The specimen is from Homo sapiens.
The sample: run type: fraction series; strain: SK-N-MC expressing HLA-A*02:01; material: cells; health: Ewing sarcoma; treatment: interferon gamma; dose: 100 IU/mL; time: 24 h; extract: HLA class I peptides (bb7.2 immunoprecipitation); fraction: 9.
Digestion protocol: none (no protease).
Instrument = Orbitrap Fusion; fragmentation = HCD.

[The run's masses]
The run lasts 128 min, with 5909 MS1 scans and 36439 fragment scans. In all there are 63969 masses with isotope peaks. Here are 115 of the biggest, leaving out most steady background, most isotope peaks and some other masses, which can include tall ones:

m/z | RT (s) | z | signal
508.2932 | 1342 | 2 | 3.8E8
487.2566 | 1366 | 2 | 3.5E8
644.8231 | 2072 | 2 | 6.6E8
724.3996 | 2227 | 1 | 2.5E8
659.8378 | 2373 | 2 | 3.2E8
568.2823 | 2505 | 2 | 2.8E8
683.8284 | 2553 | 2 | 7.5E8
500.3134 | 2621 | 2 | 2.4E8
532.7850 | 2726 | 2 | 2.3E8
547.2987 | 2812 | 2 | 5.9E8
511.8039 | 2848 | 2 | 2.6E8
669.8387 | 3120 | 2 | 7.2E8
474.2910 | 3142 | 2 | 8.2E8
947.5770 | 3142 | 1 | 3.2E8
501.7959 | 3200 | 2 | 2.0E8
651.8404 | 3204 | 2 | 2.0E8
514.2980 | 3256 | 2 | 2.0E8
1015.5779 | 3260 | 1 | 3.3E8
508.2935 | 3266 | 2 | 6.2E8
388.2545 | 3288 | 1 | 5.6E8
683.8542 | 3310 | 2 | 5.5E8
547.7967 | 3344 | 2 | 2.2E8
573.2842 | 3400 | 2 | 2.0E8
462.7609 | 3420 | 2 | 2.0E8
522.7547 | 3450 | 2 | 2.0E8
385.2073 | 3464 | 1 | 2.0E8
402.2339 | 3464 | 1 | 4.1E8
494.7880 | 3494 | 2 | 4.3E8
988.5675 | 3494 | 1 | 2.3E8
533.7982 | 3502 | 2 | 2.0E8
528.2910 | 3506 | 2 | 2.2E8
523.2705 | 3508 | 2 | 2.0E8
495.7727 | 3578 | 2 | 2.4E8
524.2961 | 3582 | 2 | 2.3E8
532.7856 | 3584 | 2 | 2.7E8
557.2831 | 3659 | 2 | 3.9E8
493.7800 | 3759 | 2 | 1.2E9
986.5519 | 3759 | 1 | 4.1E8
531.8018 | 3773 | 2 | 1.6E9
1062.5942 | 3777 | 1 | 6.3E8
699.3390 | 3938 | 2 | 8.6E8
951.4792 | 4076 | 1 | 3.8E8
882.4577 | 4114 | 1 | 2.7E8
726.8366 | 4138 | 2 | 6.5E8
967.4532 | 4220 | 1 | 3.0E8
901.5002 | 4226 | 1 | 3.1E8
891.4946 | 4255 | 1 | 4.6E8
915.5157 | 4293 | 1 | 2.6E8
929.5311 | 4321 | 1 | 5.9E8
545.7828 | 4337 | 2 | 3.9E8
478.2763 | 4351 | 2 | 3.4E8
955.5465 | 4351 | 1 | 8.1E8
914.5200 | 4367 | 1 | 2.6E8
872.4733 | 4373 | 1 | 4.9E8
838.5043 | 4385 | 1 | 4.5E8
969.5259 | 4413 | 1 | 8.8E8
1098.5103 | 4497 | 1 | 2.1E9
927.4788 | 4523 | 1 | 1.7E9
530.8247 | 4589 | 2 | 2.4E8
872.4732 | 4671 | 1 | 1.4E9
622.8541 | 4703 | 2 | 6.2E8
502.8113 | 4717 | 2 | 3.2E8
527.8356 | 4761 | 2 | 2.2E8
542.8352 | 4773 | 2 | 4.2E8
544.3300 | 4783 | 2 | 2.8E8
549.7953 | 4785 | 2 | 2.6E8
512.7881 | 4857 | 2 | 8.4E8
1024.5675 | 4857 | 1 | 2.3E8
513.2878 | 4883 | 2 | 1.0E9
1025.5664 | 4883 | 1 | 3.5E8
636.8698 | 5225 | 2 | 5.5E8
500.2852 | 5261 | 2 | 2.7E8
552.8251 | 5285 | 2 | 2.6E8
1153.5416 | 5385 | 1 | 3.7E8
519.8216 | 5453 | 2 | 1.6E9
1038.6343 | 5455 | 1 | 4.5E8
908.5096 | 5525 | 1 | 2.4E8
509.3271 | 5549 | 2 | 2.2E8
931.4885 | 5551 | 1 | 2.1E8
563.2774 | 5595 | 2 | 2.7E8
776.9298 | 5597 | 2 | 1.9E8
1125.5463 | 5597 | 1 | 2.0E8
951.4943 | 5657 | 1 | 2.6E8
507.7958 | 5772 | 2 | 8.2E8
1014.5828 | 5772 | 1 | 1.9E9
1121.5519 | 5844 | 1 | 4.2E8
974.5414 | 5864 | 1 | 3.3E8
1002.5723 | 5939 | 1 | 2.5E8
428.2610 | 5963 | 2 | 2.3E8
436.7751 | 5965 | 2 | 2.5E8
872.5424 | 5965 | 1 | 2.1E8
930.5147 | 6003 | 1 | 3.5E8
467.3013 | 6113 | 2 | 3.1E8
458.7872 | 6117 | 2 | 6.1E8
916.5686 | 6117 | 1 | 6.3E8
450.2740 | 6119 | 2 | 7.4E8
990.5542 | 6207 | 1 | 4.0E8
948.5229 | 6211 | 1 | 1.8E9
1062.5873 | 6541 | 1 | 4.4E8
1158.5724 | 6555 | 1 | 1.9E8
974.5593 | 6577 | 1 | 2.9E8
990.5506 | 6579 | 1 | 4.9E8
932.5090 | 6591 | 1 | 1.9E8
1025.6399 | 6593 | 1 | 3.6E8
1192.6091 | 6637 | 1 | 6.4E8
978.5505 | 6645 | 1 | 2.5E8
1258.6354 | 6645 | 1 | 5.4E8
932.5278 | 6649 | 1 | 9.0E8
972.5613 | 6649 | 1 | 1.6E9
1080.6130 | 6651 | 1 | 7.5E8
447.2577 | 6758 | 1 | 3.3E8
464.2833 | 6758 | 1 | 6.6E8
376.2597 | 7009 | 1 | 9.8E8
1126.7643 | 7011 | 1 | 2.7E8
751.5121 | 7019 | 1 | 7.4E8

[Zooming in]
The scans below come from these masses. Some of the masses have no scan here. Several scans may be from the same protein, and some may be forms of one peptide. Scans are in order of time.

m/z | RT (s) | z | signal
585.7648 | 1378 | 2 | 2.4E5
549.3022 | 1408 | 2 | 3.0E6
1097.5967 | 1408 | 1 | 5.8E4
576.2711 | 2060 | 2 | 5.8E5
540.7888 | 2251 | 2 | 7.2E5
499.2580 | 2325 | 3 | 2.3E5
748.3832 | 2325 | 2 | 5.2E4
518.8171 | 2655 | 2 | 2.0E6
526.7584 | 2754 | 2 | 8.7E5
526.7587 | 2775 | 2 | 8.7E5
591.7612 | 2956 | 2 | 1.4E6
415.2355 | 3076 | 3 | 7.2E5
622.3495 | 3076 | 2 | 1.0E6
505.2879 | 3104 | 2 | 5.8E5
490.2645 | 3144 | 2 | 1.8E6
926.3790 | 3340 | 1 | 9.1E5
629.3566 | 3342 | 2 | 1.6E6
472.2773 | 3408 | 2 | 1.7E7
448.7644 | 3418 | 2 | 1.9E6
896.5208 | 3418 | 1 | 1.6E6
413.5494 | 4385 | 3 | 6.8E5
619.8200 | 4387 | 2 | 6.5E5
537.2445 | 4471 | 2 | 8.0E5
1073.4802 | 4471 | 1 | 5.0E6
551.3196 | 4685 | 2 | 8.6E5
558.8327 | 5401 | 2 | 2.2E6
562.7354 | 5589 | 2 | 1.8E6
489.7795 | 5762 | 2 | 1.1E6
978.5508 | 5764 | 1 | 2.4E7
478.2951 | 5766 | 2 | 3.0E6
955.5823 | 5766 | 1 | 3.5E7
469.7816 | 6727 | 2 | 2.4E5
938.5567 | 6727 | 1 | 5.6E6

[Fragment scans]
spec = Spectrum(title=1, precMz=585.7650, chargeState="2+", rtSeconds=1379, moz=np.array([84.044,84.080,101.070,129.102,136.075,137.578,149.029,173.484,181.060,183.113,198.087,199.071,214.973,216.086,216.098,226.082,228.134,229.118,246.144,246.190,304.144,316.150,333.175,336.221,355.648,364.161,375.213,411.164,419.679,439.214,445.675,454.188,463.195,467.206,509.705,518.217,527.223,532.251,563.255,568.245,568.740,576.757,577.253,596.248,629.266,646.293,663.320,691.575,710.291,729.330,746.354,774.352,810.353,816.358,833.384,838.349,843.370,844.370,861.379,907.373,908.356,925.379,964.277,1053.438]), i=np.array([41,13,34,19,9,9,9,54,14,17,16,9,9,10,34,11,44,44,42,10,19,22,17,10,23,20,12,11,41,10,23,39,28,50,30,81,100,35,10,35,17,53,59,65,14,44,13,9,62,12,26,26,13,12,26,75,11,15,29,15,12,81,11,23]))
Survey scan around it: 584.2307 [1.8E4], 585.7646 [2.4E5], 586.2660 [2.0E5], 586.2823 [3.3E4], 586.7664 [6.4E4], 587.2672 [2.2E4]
Likeliest peptide: RM(+15.99)YENQSQV (99%)
Protein: Transcription factor TFIIIB component B'' homolog (BDP1, A6H8Y1)
What each peak is:
- E-H2O immonium, 84.044
- Q immonium, 101.070
- Y immonium, 136.075
- int QS-H2O, 198.087
- int QS, 216.098
- y2-H2O, 228.134
- y2-NH3, 229.118
- y2, 246.144
- b2, 304.144
- y3-NH3, 316.150
- y3, 333.175
- b5++, 355.648
- b6-NH3++, 411.164
- b6++, 419.679
- a3, 439.214
- b7-H2O++, 454.188
- b7++, 463.195
- b3, 467.206
- b8-H2O++, 518.217
- b8++, 527.223
- b4-CH4SO, 532.251
- precursor-H2O++, 576.757
- precursor-NH3++, 577.253
- b4, 596.248
- b5-CH4SO, 646.293
- b5, 710.291
- b6-CH4SO, 774.352
- a6, 810.353
- b6, 838.349
- b7-CH4SO, 861.379
- b7-H2O, 907.373
- b7-NH3, 908.356
- b7, 925.379
- b8, 1053.438

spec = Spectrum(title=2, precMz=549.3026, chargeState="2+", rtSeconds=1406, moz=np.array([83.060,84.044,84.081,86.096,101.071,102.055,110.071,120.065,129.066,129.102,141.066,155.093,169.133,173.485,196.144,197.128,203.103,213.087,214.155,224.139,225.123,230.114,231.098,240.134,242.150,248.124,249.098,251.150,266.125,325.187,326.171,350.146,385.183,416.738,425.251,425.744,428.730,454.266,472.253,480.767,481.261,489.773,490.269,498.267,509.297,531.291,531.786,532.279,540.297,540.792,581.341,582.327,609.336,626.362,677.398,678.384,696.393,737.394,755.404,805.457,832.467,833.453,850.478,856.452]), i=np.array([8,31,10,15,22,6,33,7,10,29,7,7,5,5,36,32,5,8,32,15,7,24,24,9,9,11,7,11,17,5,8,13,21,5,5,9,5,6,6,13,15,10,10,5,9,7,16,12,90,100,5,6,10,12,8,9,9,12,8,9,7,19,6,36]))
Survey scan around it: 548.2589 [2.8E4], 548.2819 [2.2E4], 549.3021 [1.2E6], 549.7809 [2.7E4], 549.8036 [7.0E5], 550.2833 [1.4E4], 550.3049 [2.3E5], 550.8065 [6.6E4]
Likeliest peptide: QLTEKIHQT (99%)
Protein: Regulator of nonsense transcripts 1 (UPF1, Q92900)
What each peak is:
- E-H2O immonium, 84.044
- K-NH3 immonium, 84.081
- L/I immonium, 86.096
- a1, 101.071
- y1-H2O, 102.055
- H immonium, 110.071
- y1, 120.065
- a2, 214.155
- b2-H2O, 224.139
- b2-NH3, 225.123
- y2-H2O, 230.114
- y2-NH3, 231.098
- b2, 242.150
- y2, 248.124
- int IH, 251.150
- int HQ, 266.125
- b3-H2O, 325.187
- b3-NH3, 326.171
- y3, 385.183
- b7-H2O++, 416.738
- b7++, 425.744
- y7++, 428.730
- b8-H2O++, 480.767
- b8-NH3++, 481.261
- b8++, 489.773
- b8++ iso1, 490.269
- y4, 498.267
- precursor-H2O++, 540.297
- precursor-NH3++, 540.792
- b5-H2O, 582.327
- y5-NH3, 609.336
- y5, 626.362
- b6-NH3, 696.393
- y6-H2O, 737.394
- y6, 755.404
- b7-H2O, 832.467
- b7-NH3, 833.453
- b7, 850.478
- y7, 856.452

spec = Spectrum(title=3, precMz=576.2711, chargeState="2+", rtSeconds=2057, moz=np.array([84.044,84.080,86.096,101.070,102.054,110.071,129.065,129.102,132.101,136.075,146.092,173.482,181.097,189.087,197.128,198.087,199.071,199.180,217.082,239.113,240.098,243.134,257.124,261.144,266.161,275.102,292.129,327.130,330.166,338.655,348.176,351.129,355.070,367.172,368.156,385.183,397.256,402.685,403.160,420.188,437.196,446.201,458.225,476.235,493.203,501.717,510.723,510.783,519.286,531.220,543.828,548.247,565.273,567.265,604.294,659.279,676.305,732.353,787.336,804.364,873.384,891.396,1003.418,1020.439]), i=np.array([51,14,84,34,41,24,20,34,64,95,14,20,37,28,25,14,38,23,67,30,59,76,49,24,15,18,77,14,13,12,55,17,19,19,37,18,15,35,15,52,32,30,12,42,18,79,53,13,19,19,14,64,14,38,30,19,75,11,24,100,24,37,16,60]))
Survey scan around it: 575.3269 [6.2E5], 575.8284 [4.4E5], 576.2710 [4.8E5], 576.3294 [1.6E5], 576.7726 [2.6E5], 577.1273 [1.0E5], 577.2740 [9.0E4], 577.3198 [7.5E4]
Likeliest peptide: YQQQQQSEL (99%)
Protein: Myc proto-oncogene protein (MYC, P01106)
What each peak is:
- E-H2O immonium, 84.044
- L/I immonium, 86.096
- Q immonium, 101.070
- E immonium, 102.054
- y1, 132.101
- Y immonium, 136.075
- int SE-CO, 189.087
- int SE-H2O, 199.071
- int SE, 217.082
- y2-H2O, 243.134
- int QQ, 257.124
- y2, 261.144
- b2-NH3, 275.102
- b2, 292.129
- y3-H2O, 330.166
- y3, 348.176
- int QQQ, 385.183
- b3-NH3, 403.160
- b3, 420.188
- y4-H2O, 458.225
- y4, 476.235
- b4-NH3, 531.220
- b4, 548.247
- precursor-H2O++, 567.265
- y5, 604.294
- b5-NH3, 659.279
- b5, 676.305
- y6, 732.353
- b6-NH3, 787.336
- b6, 804.364
- b7-H2O, 873.384
- b7, 891.396
- b8-NH3, 1003.418
- b8, 1020.439

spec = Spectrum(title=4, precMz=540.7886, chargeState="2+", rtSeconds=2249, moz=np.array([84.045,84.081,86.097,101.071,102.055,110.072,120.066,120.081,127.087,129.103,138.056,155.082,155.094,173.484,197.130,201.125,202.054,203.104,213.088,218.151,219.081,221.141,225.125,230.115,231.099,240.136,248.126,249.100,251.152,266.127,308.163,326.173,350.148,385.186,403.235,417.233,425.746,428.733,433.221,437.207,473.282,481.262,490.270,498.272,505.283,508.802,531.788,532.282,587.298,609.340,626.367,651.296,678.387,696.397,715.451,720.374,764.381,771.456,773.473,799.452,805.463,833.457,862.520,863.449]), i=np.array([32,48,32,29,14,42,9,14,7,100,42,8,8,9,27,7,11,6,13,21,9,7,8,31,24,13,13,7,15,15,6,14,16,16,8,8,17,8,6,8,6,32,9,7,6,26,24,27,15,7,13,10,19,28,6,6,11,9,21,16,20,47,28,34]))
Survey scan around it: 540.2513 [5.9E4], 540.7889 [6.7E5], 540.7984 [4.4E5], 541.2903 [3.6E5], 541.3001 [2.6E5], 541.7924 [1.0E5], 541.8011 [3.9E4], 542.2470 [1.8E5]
Relative to scan 2, this peptide measures about 17.03 Da lighter. The peaks in common include that scan's y1, y2, y3, y4, y5 and y7++. Shifted by that mass, divided by the ion's charge: that scan's b2 to 225.125, b7 to 833.457, b7++ to 417.233, b8++ to 481.262.
Likeliest peptide: (-17.03)-QLTEKIHQT (99%)
Protein: Regulator of nonsense transcripts 1 (UPF1, Q92900)
What each peak is:
- a1, 84.045
- K-NH3 immonium, 84.081
- L/I immonium, 86.097
- Q immonium, 101.071
- y1-H2O, 102.055
- H immonium, 110.072
- y1, 120.066
- a2, 197.130
- b2, 225.125
- y2-H2O, 230.115
- y2-NH3, 231.099
- y2, 248.126
- int IH, 251.152
- int HQ, 266.127
- b3-H2O, 308.163
- b3, 326.173
- y3, 385.186
- b7++, 417.233
- y7++, 428.733
- b4-H2O, 437.207
- b8++, 481.262
- y4, 498.272
- precursor-H2O++, 531.788
- precursor-NH3++, 532.282
- y5-NH3, 609.340
- y5, 626.367
- b6-H2O, 678.387
- b6, 696.397
- a7, 805.463
- b7, 833.457
Likely interfering peptide: AM(+15.99)FERIVKA (2+), giving y2 218.151, b2 219.081, b5 651.296, y6 715.451, b6 764.381, y7 862.520, b7 863.449

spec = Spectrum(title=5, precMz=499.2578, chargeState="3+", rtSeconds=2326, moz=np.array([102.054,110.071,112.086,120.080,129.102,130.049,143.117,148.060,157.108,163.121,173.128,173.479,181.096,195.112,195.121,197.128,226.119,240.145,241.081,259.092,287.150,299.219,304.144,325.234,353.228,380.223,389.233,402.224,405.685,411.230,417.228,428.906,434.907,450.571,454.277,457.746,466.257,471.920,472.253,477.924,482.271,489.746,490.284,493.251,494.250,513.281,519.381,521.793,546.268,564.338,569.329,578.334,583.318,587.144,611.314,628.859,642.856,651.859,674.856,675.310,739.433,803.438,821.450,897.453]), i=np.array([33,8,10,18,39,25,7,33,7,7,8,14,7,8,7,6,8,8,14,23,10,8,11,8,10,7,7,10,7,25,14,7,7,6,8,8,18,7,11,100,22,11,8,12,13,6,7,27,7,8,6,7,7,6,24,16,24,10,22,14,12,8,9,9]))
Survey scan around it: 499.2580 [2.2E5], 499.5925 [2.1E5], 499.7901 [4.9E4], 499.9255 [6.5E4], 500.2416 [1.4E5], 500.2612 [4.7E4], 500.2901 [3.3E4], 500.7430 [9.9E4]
Likeliest peptide: RM(+15.99)IEEFRKLEE (99%)
Protein: Transcription initiation factor TFIID subunit 1 (TAF1, P21675)
What each peak is:
- E immonium, 102.054
- R-NH3 immonium, 112.086
- F immonium, 120.080
- y1-H2O, 130.049
- y1, 148.060
- b2-CH4SO, 240.145
- y2-H2O, 259.092
- b2, 304.144
- b3-CH4SO, 353.228
- a3, 389.233
- y6-H2O++, 402.224
- y6++, 411.230
- b3, 417.228
- precursor-CH4SO+++, 477.924
- b4-CH4SO, 482.271
- b7++, 489.746
- precursor-H2O+++, 493.251
- b4, 546.268
- b5-CH4SO, 611.314
- b10++, 674.856
- b5, 675.310
- y6-H2O, 803.438
- y6, 821.450

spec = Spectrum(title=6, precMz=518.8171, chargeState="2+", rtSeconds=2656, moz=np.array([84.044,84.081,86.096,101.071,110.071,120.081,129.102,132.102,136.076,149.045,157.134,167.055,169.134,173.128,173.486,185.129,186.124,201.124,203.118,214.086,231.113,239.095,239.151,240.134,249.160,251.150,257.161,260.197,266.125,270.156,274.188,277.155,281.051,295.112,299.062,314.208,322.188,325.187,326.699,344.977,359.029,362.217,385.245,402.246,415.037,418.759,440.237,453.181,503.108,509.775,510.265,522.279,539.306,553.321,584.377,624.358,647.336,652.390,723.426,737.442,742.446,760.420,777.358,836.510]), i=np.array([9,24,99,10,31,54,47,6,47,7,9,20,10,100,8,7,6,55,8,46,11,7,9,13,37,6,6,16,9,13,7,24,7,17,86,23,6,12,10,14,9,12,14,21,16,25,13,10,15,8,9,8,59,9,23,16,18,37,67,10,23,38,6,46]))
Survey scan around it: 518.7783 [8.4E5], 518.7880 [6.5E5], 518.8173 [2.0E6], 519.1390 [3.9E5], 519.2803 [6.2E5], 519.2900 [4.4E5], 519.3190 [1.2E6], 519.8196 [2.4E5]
Likeliest peptide: SLLAIHQRV (99%)
Protein: Zinc finger protein 628 (ZNF628, Q5EBL2)
What each peak is:
- Q-NH3 immonium, 84.044
- L/I immonium, 86.096
- Q immonium, 101.071
- H immonium, 110.071
- int LA-CO, 157.134
- a2, 173.128
- int LA, 185.129
- b2, 201.124
- int IH, 251.150
- y2-NH3, 257.161
- int HQ, 266.125
- y4++, 270.156
- y2, 274.188
- b3, 314.208
- int AIH, 322.188
- y5++, 326.699
- y6++, 362.217
- b4, 385.245
- y3, 402.246
- y7++, 418.759
- y4-NH3, 522.279
- y4, 539.306
- y5, 652.390
- y6, 723.426
- y7, 836.510
Likely interfering peptide: FM(+15.99)GTPVQKL (2+), giving y1 132.102, y2 260.197, b2 295.112, b4 453.181, y5 584.377, y7 742.446, b7 777.358

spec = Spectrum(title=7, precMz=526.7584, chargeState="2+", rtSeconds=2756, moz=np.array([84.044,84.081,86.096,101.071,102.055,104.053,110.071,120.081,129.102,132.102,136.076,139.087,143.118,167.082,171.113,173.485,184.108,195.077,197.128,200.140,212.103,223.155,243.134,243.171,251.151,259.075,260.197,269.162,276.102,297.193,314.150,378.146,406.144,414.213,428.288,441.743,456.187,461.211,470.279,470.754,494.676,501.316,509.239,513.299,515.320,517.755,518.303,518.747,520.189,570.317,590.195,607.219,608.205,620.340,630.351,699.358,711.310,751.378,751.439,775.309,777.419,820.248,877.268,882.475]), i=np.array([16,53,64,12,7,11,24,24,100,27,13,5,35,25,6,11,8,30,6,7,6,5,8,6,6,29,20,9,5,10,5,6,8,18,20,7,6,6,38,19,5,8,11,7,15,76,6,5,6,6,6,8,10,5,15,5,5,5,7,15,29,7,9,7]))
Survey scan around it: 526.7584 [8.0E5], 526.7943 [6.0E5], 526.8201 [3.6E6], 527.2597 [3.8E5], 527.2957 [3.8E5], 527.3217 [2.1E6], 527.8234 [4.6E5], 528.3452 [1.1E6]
Likeliest peptide: QM(+15.99)FDSPAKL (99%)
Protein: Zinc finger protein 423 (ZNF423, Q2M1K9)
What each peak is:
- Q-NH3 immonium, 84.044
- K-NH3 immonium, 84.081
- L/I immonium, 86.096
- a1, 101.071
- M immonium, 104.053
- F immonium, 120.081
- y1, 132.102
- int AK, 200.140
- b2-CH4SO, 212.103
- y2-NH3, 243.171
- b2-NH3, 259.075
- y2, 260.197
- b2, 276.102
- int PAK, 297.193
- b3-NH3, 406.144
- y4, 428.288
- b8++, 461.211
- y5, 515.320
- precursor-H2O++, 517.755
- b4-H2O, 520.189
- b5-H2O, 607.219
- b5-NH3, 608.205
- y6, 630.351
- b7-H2O, 775.309
- y7, 777.419

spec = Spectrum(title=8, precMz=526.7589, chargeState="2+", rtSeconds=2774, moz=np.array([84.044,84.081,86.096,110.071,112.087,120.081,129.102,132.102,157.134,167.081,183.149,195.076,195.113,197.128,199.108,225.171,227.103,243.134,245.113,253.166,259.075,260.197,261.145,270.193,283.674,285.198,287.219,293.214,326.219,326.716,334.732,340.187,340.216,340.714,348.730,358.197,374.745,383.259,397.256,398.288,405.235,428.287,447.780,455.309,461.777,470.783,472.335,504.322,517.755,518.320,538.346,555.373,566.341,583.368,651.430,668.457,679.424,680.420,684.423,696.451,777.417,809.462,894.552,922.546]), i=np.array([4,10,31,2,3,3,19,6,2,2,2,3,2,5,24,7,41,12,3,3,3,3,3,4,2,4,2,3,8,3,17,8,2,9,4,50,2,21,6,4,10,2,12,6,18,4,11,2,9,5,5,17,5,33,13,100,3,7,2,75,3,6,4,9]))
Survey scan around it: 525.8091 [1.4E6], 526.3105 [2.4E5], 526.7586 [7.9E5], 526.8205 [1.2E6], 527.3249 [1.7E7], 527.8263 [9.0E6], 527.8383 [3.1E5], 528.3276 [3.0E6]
Same precursor as scan 7 and at about the same time. Shared peaks include scan 7's y1, y2, y4 and y7.
Likeliest peptide: QM(+15.99)FDSPAKL (60%)
Protein: Zinc finger protein 423 (ZNF423, Q2M1K9), if the peptide is right
What each peak is:
- Q-NH3 immonium, 84.044
- K-NH3 immonium, 84.081
- L/I immonium, 86.096
- F immonium, 120.081
- y1, 132.102
- b2-NH3, 259.075
- y2, 260.197
- y4, 428.287
- precursor-H2O++, 517.755
- y7, 777.417
Likely interfering peptide: RLKGQIPEI (2+), giving y2 261.145, b2 270.193, y3 358.197, b3 398.288, b4 455.309, b5 583.368, b6 696.451, b8 922.546

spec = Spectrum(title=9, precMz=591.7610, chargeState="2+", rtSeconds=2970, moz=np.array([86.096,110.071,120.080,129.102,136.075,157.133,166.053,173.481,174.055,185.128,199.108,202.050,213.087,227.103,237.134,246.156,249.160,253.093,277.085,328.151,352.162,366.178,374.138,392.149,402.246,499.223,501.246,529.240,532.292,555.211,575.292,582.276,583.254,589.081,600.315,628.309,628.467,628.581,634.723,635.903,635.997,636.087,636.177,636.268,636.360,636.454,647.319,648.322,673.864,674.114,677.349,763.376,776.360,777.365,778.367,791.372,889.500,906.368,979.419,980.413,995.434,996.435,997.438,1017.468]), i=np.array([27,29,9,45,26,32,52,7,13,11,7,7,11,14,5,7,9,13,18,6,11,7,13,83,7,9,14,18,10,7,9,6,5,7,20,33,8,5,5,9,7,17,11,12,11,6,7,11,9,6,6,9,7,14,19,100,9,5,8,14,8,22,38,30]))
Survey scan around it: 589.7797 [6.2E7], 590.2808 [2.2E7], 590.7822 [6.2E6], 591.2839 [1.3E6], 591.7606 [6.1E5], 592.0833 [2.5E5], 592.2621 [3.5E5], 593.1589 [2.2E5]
Likeliest peptide: YLDHVYPEM(+15.99) (99%)
Protein: Polypeptide N-acetylgalactosaminyltransferase 17 (GALNT17, Q6IS24)
What each peak is:
- L/I immonium, 86.096
- H immonium, 110.071
- Y immonium, 136.075
- y1, 166.053
- int PE-CO, 199.108
- int PE, 227.103
- int HV, 237.134
- a2, 249.160
- int DH, 253.093
- y2-H2O, 277.085
- y3-CH4SO, 328.151
- int DHV, 352.162
- int LDH, 366.178
- y3-H2O, 374.138
- y3, 392.149
- a4, 501.246
- b4, 529.240
- y4, 555.211
- a5, 600.315
- b5, 628.309
- y5-H2O, 636.268
- a6, 763.376
- b6, 791.372
- y7, 906.368
- b8, 1017.468

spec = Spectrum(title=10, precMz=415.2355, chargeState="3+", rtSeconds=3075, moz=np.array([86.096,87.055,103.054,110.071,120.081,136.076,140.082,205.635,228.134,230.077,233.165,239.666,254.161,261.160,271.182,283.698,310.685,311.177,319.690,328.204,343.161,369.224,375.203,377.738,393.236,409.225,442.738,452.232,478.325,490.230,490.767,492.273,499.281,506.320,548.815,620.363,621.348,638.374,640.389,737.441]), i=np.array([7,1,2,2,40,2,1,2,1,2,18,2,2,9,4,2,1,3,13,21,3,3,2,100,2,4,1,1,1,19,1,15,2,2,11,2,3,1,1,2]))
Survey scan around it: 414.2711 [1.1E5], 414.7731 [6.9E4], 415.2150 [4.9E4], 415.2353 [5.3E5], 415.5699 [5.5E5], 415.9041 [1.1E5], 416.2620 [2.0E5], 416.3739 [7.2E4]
Likeliest peptide: FLNDPRRLNV (90%)
Protein: Regulator of nonsense transcripts 1 (UPF1, Q92900)
What each peak is:
- L/I immonium, 86.096
- N immonium, 87.055
- F immonium, 120.081
- int LN, 228.134
- int ND, 230.077
- a2, 233.165
- int PR, 254.161
- b2, 261.160
- int LND, 343.161
- y6-NH3++, 369.224
- b3, 375.203
- y6++, 377.738
- b4, 490.230
- y8++, 492.273
- y9++, 548.815
- y5-NH3, 640.389
- y6-NH3, 737.441

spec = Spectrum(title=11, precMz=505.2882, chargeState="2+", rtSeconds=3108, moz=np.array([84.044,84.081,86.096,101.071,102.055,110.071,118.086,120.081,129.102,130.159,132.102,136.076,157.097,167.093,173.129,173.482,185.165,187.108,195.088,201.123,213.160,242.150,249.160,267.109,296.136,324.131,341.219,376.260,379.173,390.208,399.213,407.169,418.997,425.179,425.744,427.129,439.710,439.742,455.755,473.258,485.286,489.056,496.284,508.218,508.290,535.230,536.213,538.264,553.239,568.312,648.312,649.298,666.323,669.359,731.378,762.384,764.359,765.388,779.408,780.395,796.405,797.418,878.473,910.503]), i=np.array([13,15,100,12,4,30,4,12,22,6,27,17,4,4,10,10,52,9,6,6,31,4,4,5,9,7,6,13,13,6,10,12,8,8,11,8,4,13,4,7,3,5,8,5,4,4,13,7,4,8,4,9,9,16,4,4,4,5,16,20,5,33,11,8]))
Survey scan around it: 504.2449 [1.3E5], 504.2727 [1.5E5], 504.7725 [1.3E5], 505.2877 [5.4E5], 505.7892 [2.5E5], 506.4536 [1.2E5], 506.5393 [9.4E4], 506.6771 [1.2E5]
Likeliest peptide: VLQTGHELL (98%)
Protein: SEC14 domain and spectrin repeat-containing protein 1 (SESTD1, Q86VW0)
What each peak is:
- E-H2O immonium, 84.044
- L/I immonium, 86.096
- Q immonium, 101.071
- E immonium, 102.055
- H immonium, 110.071
- y1, 132.102
- int GH-CO, 167.093
- a2, 185.165
- int GH, 195.088
- b2, 213.160
- int LQ, 242.150
- int HE, 267.109
- int TGH, 296.136
- int GHE, 324.131
- b3, 341.219
- y7-H2O++, 390.208
- y7++, 399.213
- int TGHE, 425.179
- b8++, 439.742
- y8++, 455.755
- precursor-H2O++, 496.284
- y5, 568.312
- y6, 669.359
- b7, 765.388
- y7-H2O, 779.408
- y7-NH3, 780.395
- y7, 797.418
- b8, 878.473
- y8, 910.503

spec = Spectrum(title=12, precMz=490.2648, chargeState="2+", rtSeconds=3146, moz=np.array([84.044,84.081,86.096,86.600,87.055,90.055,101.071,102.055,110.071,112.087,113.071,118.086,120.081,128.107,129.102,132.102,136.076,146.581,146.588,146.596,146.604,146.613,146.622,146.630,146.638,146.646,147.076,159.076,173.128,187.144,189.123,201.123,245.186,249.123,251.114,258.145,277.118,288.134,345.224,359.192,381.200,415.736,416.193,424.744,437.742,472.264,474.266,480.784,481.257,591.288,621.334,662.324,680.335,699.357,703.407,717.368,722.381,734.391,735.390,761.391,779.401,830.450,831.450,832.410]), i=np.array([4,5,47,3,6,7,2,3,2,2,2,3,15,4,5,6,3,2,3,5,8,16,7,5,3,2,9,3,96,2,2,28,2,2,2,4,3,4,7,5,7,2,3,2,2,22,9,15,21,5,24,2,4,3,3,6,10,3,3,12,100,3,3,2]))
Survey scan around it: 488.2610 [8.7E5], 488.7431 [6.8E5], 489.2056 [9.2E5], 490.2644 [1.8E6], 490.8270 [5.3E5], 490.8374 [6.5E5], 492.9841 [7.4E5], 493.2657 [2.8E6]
Likeliest peptide: SLGTFERAV (99%)
Protein: Tetratricopeptide repeat protein 28 (TTC28, Q96AY4)
What each peak is:
- E-H2O immonium, 84.044
- L/I immonium, 86.096
- E immonium, 102.055
- R-NH3 immonium, 112.087
- y1, 118.086
- F immonium, 120.081
- int GT, 159.076
- a2, 173.128
- y2, 189.123
- b2, 201.123
- int TF, 249.123
- b3, 258.145
- int FE, 277.118
- y3, 345.224
- b4, 359.192
- y7-H2O++, 381.200
- y8-H2O++, 437.742
- y4, 474.266
- precursor-H2O++, 481.257
- y5, 621.334
- y6, 722.381
- y7-H2O, 761.391
- y7, 779.401

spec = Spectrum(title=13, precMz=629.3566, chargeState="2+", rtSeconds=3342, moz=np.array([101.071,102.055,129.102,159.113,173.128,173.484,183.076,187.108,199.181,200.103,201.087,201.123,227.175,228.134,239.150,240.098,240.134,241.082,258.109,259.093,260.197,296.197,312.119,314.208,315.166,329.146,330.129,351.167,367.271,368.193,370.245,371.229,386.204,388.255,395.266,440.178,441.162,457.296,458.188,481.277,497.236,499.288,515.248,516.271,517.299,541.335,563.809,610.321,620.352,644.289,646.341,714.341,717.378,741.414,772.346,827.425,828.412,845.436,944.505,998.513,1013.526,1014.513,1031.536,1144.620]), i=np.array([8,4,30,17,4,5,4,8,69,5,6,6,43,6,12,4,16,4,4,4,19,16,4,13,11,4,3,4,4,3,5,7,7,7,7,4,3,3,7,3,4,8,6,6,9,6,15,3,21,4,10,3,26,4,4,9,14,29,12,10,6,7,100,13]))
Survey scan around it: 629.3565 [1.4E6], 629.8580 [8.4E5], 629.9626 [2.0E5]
Likeliest peptide: ILSVQAEEQKL (99%)
Protein: Myc proto-oncogene protein (MYC, P01106)
What each peak is:
- Q immonium, 101.071
- E immonium, 102.055
- int SV-CO, 159.113
- int LS-CO, 173.128
- int AE-H2O, 183.076
- int SV, 187.108
- a2, 199.181
- int QA, 200.103
- int AE, 201.087
- int LS, 201.123
- b2, 227.175
- int VQ, 228.134
- int EQ-H2O, 240.098
- int EE-H2O, 241.082
- int EQ, 258.109
- int EE, 259.093
- y2, 260.197
- b3-H2O, 296.197
- int AEE-H2O, 312.119
- b3, 314.208
- int SVQ, 315.166
- int QAE, 329.146
- int AEE, 330.129
- int EQK-H2O, 368.193
- y3-H2O, 370.245
- y3-NH3, 371.229
- int EQK, 386.204
- y3, 388.255
- b4-H2O, 395.266
- int QAEE, 458.188
- y4-H2O, 499.288
- int EEQK, 515.248
- y9++, 516.271
- y4, 517.299
- b5, 541.335
- b10++, 563.809
- precursor-H2O++, 620.352
- y5, 646.341
- y6, 717.378
- b7, 741.414
- y7-H2O, 827.425
- y7-NH3, 828.412
- y7, 845.436
- y8, 944.505
- b9, 998.513
- y9-H2O, 1013.526
- y9-NH3, 1014.513
- y9, 1031.536
- y10, 1144.620

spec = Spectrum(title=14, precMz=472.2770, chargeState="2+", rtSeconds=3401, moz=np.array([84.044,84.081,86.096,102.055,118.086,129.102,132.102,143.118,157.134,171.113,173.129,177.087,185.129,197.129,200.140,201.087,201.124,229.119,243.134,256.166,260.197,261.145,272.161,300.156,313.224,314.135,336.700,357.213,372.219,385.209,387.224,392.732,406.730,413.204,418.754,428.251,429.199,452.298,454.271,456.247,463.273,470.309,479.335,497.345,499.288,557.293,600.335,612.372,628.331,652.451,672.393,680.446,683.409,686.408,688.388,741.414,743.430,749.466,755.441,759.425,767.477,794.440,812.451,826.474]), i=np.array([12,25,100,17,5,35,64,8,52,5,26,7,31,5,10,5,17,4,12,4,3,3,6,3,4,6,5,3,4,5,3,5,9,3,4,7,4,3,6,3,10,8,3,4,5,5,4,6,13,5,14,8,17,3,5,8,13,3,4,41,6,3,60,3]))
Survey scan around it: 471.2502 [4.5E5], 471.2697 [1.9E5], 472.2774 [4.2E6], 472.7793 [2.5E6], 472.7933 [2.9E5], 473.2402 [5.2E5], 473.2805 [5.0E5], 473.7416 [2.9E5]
Likeliest peptide: ALAKIDAEL (99%)
Protein: Transcription factor TFIIIB component B'' homolog (BDP1, A6H8Y1)
What each peak is:
- E-H2O immonium, 84.044
- K-NH3 immonium, 84.081
- L/I immonium, 86.096
- E immonium, 102.055
- y1, 132.102
- a2, 157.134
- b2, 185.129
- int AK, 200.140
- int AE, 201.087
- int ID-CO, 201.124
- int ID, 229.119
- y2-H2O, 243.134
- b3, 256.166
- y2, 261.145
- int IDA, 300.156
- int LAK, 313.224
- int KID, 357.213
- b8++, 406.730
- int AKID, 428.251
- y4-H2O, 429.199
- precursor-H2O++, 463.273
- b5-H2O, 479.335
- b5, 497.345
- b6, 612.372
- b7, 683.409
- y6, 688.388
- y7-H2O, 741.414
- y7, 759.425
- b8-H2O, 794.440
- b8, 812.451

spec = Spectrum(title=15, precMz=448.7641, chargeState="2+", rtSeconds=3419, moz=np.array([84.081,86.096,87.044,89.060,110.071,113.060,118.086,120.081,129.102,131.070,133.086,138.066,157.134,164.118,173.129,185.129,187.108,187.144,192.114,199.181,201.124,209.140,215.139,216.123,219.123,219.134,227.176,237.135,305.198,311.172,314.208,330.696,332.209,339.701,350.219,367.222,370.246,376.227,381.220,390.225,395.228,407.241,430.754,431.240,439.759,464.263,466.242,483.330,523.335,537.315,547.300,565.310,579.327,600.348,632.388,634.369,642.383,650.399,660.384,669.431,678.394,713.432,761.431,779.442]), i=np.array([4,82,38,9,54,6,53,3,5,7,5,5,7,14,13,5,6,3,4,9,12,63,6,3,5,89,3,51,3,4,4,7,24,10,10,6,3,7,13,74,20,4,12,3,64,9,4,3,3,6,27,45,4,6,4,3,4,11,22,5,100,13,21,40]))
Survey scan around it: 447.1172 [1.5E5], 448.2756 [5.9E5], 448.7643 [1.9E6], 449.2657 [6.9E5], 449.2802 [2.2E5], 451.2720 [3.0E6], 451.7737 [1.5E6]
Likeliest peptide: HVLGGTLTV (99%)
Protein: Leucine-rich repeat and fibronectin type-III domain-containing protein 4 (LRFN4, Q6PJG9)
What each peak is:
- L/I immonium, 86.096
- H immonium, 110.071
- y1, 118.086
- int TL-CO, 187.144
- y2-H2O, 201.124
- a2, 209.140
- int TL, 215.139
- b2-H2O, 219.123
- y2, 219.134
- b2, 237.135
- y3-H2O, 314.208
- b7-H2O++, 330.696
- b3-H2O, 332.209
- b7++, 339.701
- b3, 350.219
- b8-H2O++, 381.220
- b8++, 390.225
- b4, 407.241
- precursor-H2O++, 439.759
- b5, 464.263
- a6, 537.315
- b6, 565.310
- y7-H2O, 642.383
- a7, 650.399
- b7, 678.394
- b8-H2O, 761.431
- b8, 779.442

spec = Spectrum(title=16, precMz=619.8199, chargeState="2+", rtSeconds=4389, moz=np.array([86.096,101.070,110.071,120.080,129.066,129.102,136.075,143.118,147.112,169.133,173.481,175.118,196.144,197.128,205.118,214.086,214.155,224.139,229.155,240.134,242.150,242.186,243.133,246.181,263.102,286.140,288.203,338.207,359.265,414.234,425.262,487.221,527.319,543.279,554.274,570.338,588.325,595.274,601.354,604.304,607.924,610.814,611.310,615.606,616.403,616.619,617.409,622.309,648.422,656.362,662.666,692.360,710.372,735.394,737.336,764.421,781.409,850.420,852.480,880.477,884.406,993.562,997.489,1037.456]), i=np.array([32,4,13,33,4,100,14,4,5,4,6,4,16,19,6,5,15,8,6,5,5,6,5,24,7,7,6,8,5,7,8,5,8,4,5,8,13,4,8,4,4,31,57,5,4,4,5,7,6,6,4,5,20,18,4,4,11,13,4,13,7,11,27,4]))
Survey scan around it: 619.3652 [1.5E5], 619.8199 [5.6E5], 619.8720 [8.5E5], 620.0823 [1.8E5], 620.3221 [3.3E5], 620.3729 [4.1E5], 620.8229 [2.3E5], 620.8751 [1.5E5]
Likeliest peptide: QLFDFYHRI (99%)
Protein: Galectin-related protein (LGALSL, Q3ZCW2)
What each peak is:
- L/I immonium, 86.096
- a1, 101.070
- H immonium, 110.071
- F immonium, 120.080
- Y immonium, 136.075
- a2, 214.155
- b2-H2O, 224.139
- b2, 242.150
- int FD, 263.102
- y2, 288.203
- y3, 425.262
- b4-NH3, 487.221
- b8++, 554.274
- y4, 588.325
- precursor-H2O++, 610.814
- precursor-NH3++, 611.310
- y5, 735.394
- y6, 850.420
- y7, 997.489

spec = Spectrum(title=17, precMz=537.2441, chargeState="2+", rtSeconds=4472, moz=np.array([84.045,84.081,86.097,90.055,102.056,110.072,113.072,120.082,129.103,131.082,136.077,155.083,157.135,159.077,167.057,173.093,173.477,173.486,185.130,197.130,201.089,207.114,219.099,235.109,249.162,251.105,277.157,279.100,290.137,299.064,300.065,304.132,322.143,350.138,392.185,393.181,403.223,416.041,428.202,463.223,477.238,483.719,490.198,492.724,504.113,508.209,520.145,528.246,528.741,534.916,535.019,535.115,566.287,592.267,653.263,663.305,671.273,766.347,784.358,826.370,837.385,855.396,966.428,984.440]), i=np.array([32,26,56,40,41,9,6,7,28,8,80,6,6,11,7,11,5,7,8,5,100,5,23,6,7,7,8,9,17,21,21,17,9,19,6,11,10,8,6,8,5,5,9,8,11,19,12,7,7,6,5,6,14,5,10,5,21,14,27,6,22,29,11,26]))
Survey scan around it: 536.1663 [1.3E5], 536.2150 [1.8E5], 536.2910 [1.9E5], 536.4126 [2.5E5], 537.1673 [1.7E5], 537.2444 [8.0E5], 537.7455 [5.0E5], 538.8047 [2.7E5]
Likeliest peptide: GTYADYLAEA (99%)
Protein: COP9 signalosome complex subunit 7a (COPS7A, Q9UBW8)
What each peak is:
- E-H2O immonium, 84.045
- L/I immonium, 86.097
- y1, 90.055
- E immonium, 102.056
- a2, 131.082
- Y immonium, 136.077
- int LA-CO, 157.135
- b2, 159.077
- int LA, 185.130
- y2-H2O, 201.089
- int YA-CO, 207.114
- y2, 219.099
- int YA, 235.109
- int YL-CO, 249.162
- int DY-CO, 251.105
- int YL, 277.157
- int DY, 279.100
- y3, 290.137
- b3-H2O, 304.132
- b3, 322.143
- int YAD, 350.138
- int DYL, 392.185
- b4, 393.181
- y4, 403.223
- int ADYL, 463.223
- int YLAE, 477.238
- b5-H2O, 490.198
- b5, 508.209
- precursor-H2O++, 528.246
- y5, 566.287
- b6-H2O, 653.263
- y6-H2O, 663.305
- b6, 671.273
- b7-H2O, 766.347
- b7, 784.358
- b8-H2O, 837.385
- b8, 855.396
- b9-H2O, 966.428
- b9, 984.440

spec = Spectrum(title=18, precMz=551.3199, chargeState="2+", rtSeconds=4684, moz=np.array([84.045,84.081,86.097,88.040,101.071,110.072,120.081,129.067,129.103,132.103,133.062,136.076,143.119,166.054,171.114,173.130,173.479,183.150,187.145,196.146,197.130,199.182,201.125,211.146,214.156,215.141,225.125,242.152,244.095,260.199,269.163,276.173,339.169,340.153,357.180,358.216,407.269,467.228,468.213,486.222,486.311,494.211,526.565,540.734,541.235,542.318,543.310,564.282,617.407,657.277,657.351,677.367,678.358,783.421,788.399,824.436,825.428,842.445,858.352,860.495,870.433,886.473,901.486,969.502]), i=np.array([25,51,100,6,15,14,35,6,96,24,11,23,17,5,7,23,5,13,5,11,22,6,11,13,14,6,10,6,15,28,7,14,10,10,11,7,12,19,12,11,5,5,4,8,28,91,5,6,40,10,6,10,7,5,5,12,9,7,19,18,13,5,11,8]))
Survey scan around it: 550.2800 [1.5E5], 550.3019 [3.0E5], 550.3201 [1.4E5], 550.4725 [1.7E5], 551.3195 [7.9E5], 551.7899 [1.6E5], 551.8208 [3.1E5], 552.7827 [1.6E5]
Likeliest peptide: QLDQPLFKL (99%)
Protein: Tetratricopeptide repeat protein 28 (TTC28, Q96AY4)
What each peak is:
- Q-NH3 immonium, 84.045
- K-NH3 immonium, 84.081
- L/I immonium, 86.097
- D immonium, 88.040
- a1, 101.071
- F immonium, 120.081
- y1, 132.103
- int PL-CO, 183.150
- int PL, 211.146
- a2, 214.156
- b2-NH3, 225.125
- b2, 242.152
- int DQ, 244.095
- y2, 260.199
- int FK, 276.173
- b3-H2O, 339.169
- b3-NH3, 340.153
- b3, 357.180
- int PLF, 358.216
- y3, 407.269
- b4-H2O, 467.228
- b4-NH3, 468.213
- int PLFK, 486.311
- precursor-H2O++, 542.318
- b5-H2O, 564.282
- y5, 617.407
- b6-H2O, 677.367
- b6-NH3, 678.358
- b7-H2O, 824.436
- b7-NH3, 825.428
- b7, 842.445
- y7, 860.495

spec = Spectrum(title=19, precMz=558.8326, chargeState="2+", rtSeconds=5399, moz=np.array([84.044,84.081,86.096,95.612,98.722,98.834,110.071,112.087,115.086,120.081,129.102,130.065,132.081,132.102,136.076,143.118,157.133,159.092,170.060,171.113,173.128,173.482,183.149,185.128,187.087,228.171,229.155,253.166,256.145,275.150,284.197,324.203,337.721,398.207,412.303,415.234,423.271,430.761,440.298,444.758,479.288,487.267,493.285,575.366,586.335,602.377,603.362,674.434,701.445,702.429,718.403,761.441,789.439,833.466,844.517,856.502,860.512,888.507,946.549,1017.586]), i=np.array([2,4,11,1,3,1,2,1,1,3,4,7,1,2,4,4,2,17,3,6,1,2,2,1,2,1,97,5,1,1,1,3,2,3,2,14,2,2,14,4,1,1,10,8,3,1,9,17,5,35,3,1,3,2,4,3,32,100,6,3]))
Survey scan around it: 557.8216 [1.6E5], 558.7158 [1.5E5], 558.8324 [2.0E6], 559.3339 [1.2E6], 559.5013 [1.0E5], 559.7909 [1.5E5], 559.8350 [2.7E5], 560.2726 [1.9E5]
Likeliest peptide: VALRYVWPL (99%)
Protein: Neural cell adhesion molecule L1 (L1CAM, P32004)
What each peak is:
- L/I immonium, 86.096
- R-NH3 immonium, 112.087
- y1, 132.102
- Y immonium, 136.076
- a2, 143.118
- int AL-CO, 157.133
- W immonium, 159.092
- b2, 171.113
- int AL, 185.128
- y2, 229.155
- b3, 284.197
- a4, 412.303
- y3, 415.234
- b4-NH3, 423.271
- b4, 440.298
- b7++, 444.758
- b8++, 493.285
- a5, 575.366
- b5-NH3, 586.335
- b5, 603.362
- a6, 674.434
- b6, 702.429
- y6, 833.466
- a7, 860.512
- b7, 888.507
- y7, 946.549
- y8, 1017.586

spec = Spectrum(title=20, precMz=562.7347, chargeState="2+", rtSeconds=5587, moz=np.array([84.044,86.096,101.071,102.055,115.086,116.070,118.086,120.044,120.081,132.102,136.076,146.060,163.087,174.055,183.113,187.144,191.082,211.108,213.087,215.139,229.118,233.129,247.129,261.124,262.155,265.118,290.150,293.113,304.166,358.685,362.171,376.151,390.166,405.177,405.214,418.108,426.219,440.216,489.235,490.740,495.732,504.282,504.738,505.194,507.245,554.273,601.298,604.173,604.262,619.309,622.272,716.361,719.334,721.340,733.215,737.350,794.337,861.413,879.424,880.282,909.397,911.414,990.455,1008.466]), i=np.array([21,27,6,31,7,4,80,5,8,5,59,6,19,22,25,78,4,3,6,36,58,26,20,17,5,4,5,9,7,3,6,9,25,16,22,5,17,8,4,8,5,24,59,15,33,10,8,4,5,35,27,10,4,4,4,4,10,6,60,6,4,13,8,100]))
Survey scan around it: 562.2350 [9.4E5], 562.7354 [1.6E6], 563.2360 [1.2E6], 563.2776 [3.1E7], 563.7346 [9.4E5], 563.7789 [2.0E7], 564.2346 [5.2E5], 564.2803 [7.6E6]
Likeliest peptide: no peptide assigned

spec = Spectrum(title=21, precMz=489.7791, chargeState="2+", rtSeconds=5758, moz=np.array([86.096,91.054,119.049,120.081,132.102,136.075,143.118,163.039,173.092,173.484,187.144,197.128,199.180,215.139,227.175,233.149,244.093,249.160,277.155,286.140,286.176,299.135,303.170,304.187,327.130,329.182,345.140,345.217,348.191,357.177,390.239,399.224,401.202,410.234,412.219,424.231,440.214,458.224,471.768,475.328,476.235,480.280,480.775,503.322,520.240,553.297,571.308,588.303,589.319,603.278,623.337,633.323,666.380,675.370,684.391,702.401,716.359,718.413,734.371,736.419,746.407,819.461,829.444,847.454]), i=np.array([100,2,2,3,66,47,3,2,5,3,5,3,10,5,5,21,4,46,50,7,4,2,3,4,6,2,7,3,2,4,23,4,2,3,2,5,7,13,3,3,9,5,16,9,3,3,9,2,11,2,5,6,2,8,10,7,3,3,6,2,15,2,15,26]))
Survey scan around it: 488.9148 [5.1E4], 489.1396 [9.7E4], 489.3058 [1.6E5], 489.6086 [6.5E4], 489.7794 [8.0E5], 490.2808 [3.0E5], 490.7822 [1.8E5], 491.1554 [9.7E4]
Likeliest peptide: YLIIGDATL (99%)
Protein: Dolichyl-diphosphooligosaccharide--protein glycosyltransferase subunit 2 (RPN2, P04844)
What each peak is:
- L/I immonium, 86.096
- y1, 132.102
- Y immonium, 136.075
- int AT, 173.092
- int LI-CO, 199.180
- y2-H2O, 215.139
- int LI, 227.175
- y2, 233.149
- int GDA, 244.093
- a2, 249.160
- b2, 277.155
- int IGD, 286.140
- y3-H2O, 286.176
- y3, 304.187
- int GDAT, 345.140
- int IGDA, 357.177
- b3, 390.239
- int IIGD, 399.224
- y4-H2O, 401.202
- y5-H2O, 458.224
- a4, 475.328
- y5, 476.235
- precursor-H2O++, 480.775
- b4, 503.322
- y6-H2O, 571.308
- y6, 589.319
- b6, 675.370
- y7-H2O, 684.391
- y7, 702.401
- a7, 718.413
- b7, 746.407
- a8, 819.461
- b8-H2O, 829.444
- b8, 847.454

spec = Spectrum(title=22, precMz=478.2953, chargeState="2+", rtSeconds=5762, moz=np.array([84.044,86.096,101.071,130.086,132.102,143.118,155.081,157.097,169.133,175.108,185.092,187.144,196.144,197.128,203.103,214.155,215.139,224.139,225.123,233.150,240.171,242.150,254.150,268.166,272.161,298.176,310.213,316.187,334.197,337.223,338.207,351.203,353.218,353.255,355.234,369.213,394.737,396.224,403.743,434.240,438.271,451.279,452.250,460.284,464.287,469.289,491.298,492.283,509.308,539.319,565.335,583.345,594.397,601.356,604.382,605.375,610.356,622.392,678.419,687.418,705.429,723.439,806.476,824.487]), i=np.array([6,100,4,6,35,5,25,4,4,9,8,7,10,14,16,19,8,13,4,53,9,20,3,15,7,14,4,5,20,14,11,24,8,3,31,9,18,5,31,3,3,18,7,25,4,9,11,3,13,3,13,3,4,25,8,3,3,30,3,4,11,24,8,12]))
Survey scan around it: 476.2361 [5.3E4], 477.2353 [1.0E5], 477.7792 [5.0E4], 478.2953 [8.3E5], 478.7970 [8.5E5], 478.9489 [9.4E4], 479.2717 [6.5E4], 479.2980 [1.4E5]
Likeliest peptide: QLLPGITTL (99%)
Protein: PiggyBac transposable element-derived protein 1 (PGBD1, Q96JS3)
What each peak is:
- Q-NH3 immonium, 84.044
- L/I immonium, 86.096
- a1, 101.071
- y1, 132.102
- int PG, 155.081
- int TT-CO, 175.108
- int TT-H2O, 185.092
- int TT, 203.103
- a2, 214.155
- y2-H2O, 215.139
- b2-H2O, 224.139
- b2-NH3, 225.123
- y2, 233.150
- b2, 242.150
- int GIT-H2O, 254.150
- int LPG, 268.166
- int GIT, 272.161
- y3-H2O, 316.187
- y3, 334.197
- b3-H2O, 337.223
- b3-NH3, 338.207
- b3, 355.234
- int PGIT, 369.213
- precursor-H2O++, 469.289
- b5-H2O, 491.298
- b5-NH3, 492.283
- b5, 509.308
- y6-H2O, 583.345
- a6, 594.397
- y6, 601.356
- b6-H2O, 604.382
- b6, 622.392
- b7-H2O, 705.429
- b7, 723.439
- b8-H2O, 806.476
- b8, 824.487

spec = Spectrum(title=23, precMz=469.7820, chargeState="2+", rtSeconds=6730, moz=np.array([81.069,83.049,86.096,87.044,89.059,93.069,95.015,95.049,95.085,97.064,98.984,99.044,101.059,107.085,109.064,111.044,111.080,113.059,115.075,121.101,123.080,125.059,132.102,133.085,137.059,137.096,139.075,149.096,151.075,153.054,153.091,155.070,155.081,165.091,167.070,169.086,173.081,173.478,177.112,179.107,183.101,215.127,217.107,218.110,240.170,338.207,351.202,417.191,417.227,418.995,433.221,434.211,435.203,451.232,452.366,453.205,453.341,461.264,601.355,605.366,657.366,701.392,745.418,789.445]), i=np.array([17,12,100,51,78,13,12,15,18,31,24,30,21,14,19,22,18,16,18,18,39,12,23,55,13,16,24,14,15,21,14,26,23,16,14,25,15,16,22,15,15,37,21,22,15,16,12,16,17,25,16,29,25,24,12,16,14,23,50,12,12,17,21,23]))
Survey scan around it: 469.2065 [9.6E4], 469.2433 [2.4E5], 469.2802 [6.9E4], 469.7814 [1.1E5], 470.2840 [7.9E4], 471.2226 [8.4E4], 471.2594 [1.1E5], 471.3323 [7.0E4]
Against scan 22, this peptide measures about 17.03 Da lighter. The peaks in common include scan 22's y1 and y6. Shifted by that mass: scan 22's b3 to 338.207, b6 to 605.366.
Likeliest peptide: (-17.03)-QLLPGITTL (85%)
Protein: PiggyBac transposable element-derived protein 1 (PGBD1, Q96JS3)
What each peak is:
- L/I immonium, 86.096
- y1, 132.102
- b3, 338.207
- precursor-NH3++, 461.264
- y6, 601.355
- b6, 605.366
- b8-H2O, 789.445

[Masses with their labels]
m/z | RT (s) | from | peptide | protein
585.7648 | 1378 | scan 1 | RM(+15.99)YENQSQV | BDP1
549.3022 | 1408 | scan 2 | QLTEKIHQT | UPF1
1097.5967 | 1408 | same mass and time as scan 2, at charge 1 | QLTEKIHQT | UPF1
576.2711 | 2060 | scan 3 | YQQQQQSEL | MYC
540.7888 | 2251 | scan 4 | (-17.03)-QLTEKIHQT | UPF1
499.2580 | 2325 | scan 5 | RM(+15.99)IEEFRKLEE | TAF1
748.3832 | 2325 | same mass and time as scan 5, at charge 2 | RM(+15.99)IEEFRKLEE | TAF1
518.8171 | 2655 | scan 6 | SLLAIHQRV | ZNF628
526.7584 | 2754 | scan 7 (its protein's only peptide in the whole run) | QM(+15.99)FDSPAKL | ZNF423 (rests on one peptide)
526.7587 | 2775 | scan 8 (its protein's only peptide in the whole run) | QM(+15.99)FDSPAKL (uncertain) | ZNF423, if the peptide is right (rests on one peptide)
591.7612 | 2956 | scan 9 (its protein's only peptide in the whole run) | YLDHVYPEM(+15.99) | GALNT17 (rests on one peptide)
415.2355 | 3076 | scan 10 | FLNDPRRLNV | UPF1
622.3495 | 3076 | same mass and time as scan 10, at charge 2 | FLNDPRRLNV | UPF1
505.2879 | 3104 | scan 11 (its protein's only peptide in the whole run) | VLQTGHELL | SESTD1 (rests on one peptide)
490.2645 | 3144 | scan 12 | SLGTFERAV | TTC28
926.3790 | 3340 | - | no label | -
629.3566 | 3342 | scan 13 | ILSVQAEEQKL | MYC
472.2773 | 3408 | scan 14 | ALAKIDAEL | BDP1
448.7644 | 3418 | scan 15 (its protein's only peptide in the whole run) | HVLGGTLTV | LRFN4 (rests on one peptide)
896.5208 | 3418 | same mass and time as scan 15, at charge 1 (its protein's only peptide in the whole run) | HVLGGTLTV | LRFN4 (rests on one peptide)
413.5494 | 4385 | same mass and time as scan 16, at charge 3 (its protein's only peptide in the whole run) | QLFDFYHRI | LGALSL (rests on one peptide)
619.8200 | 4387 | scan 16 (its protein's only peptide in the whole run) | QLFDFYHRI | LGALSL (rests on one peptide)
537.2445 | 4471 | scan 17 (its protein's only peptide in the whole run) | GTYADYLAEA | COPS7A (rests on one peptide)
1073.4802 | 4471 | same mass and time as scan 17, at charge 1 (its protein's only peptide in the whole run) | GTYADYLAEA | COPS7A (rests on one peptide)
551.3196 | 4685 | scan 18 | QLDQPLFKL | TTC28
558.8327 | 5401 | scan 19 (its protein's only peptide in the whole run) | VALRYVWPL | L1CAM (rests on one peptide)
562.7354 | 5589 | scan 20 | no label | -
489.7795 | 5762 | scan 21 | YLIIGDATL | RPN2
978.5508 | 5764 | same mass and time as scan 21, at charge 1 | YLIIGDATL | RPN2
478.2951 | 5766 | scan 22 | QLLPGITTL | PGBD1
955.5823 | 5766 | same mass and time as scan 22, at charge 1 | QLLPGITTL | PGBD1
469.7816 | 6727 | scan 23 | (-17.03)-QLLPGITTL | PGBD1
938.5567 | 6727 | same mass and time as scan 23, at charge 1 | (-17.03)-QLLPGITTL | PGBD1

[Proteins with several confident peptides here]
- Scans 1 and 14: 2 peptides of Transcription factor TFIIIB component B'' homolog (BDP1, A6H8Y1). These scans cover residues 1640-1648 and 1755-1763 of its 2624 residues.
- Scans 2, 4 and 10: 2 peptides of Regulator of nonsense transcripts 1 (UPF1, Q92900). These scans cover residues 540-548 and 863-872 of its 1129 residues.
- Scans 3 and 13: 2 peptides of Myc proto-oncogene protein (MYC, P01106). These scans cover residues 47-55 and 418-428 of its 454 residues.
- Scans 12 and 18: 2 peptides of Tetratricopeptide repeat protein 28 (TTC28, Q96AY4). These scans cover residues 1049-1057 and 2280-2288 of its 2481 residues.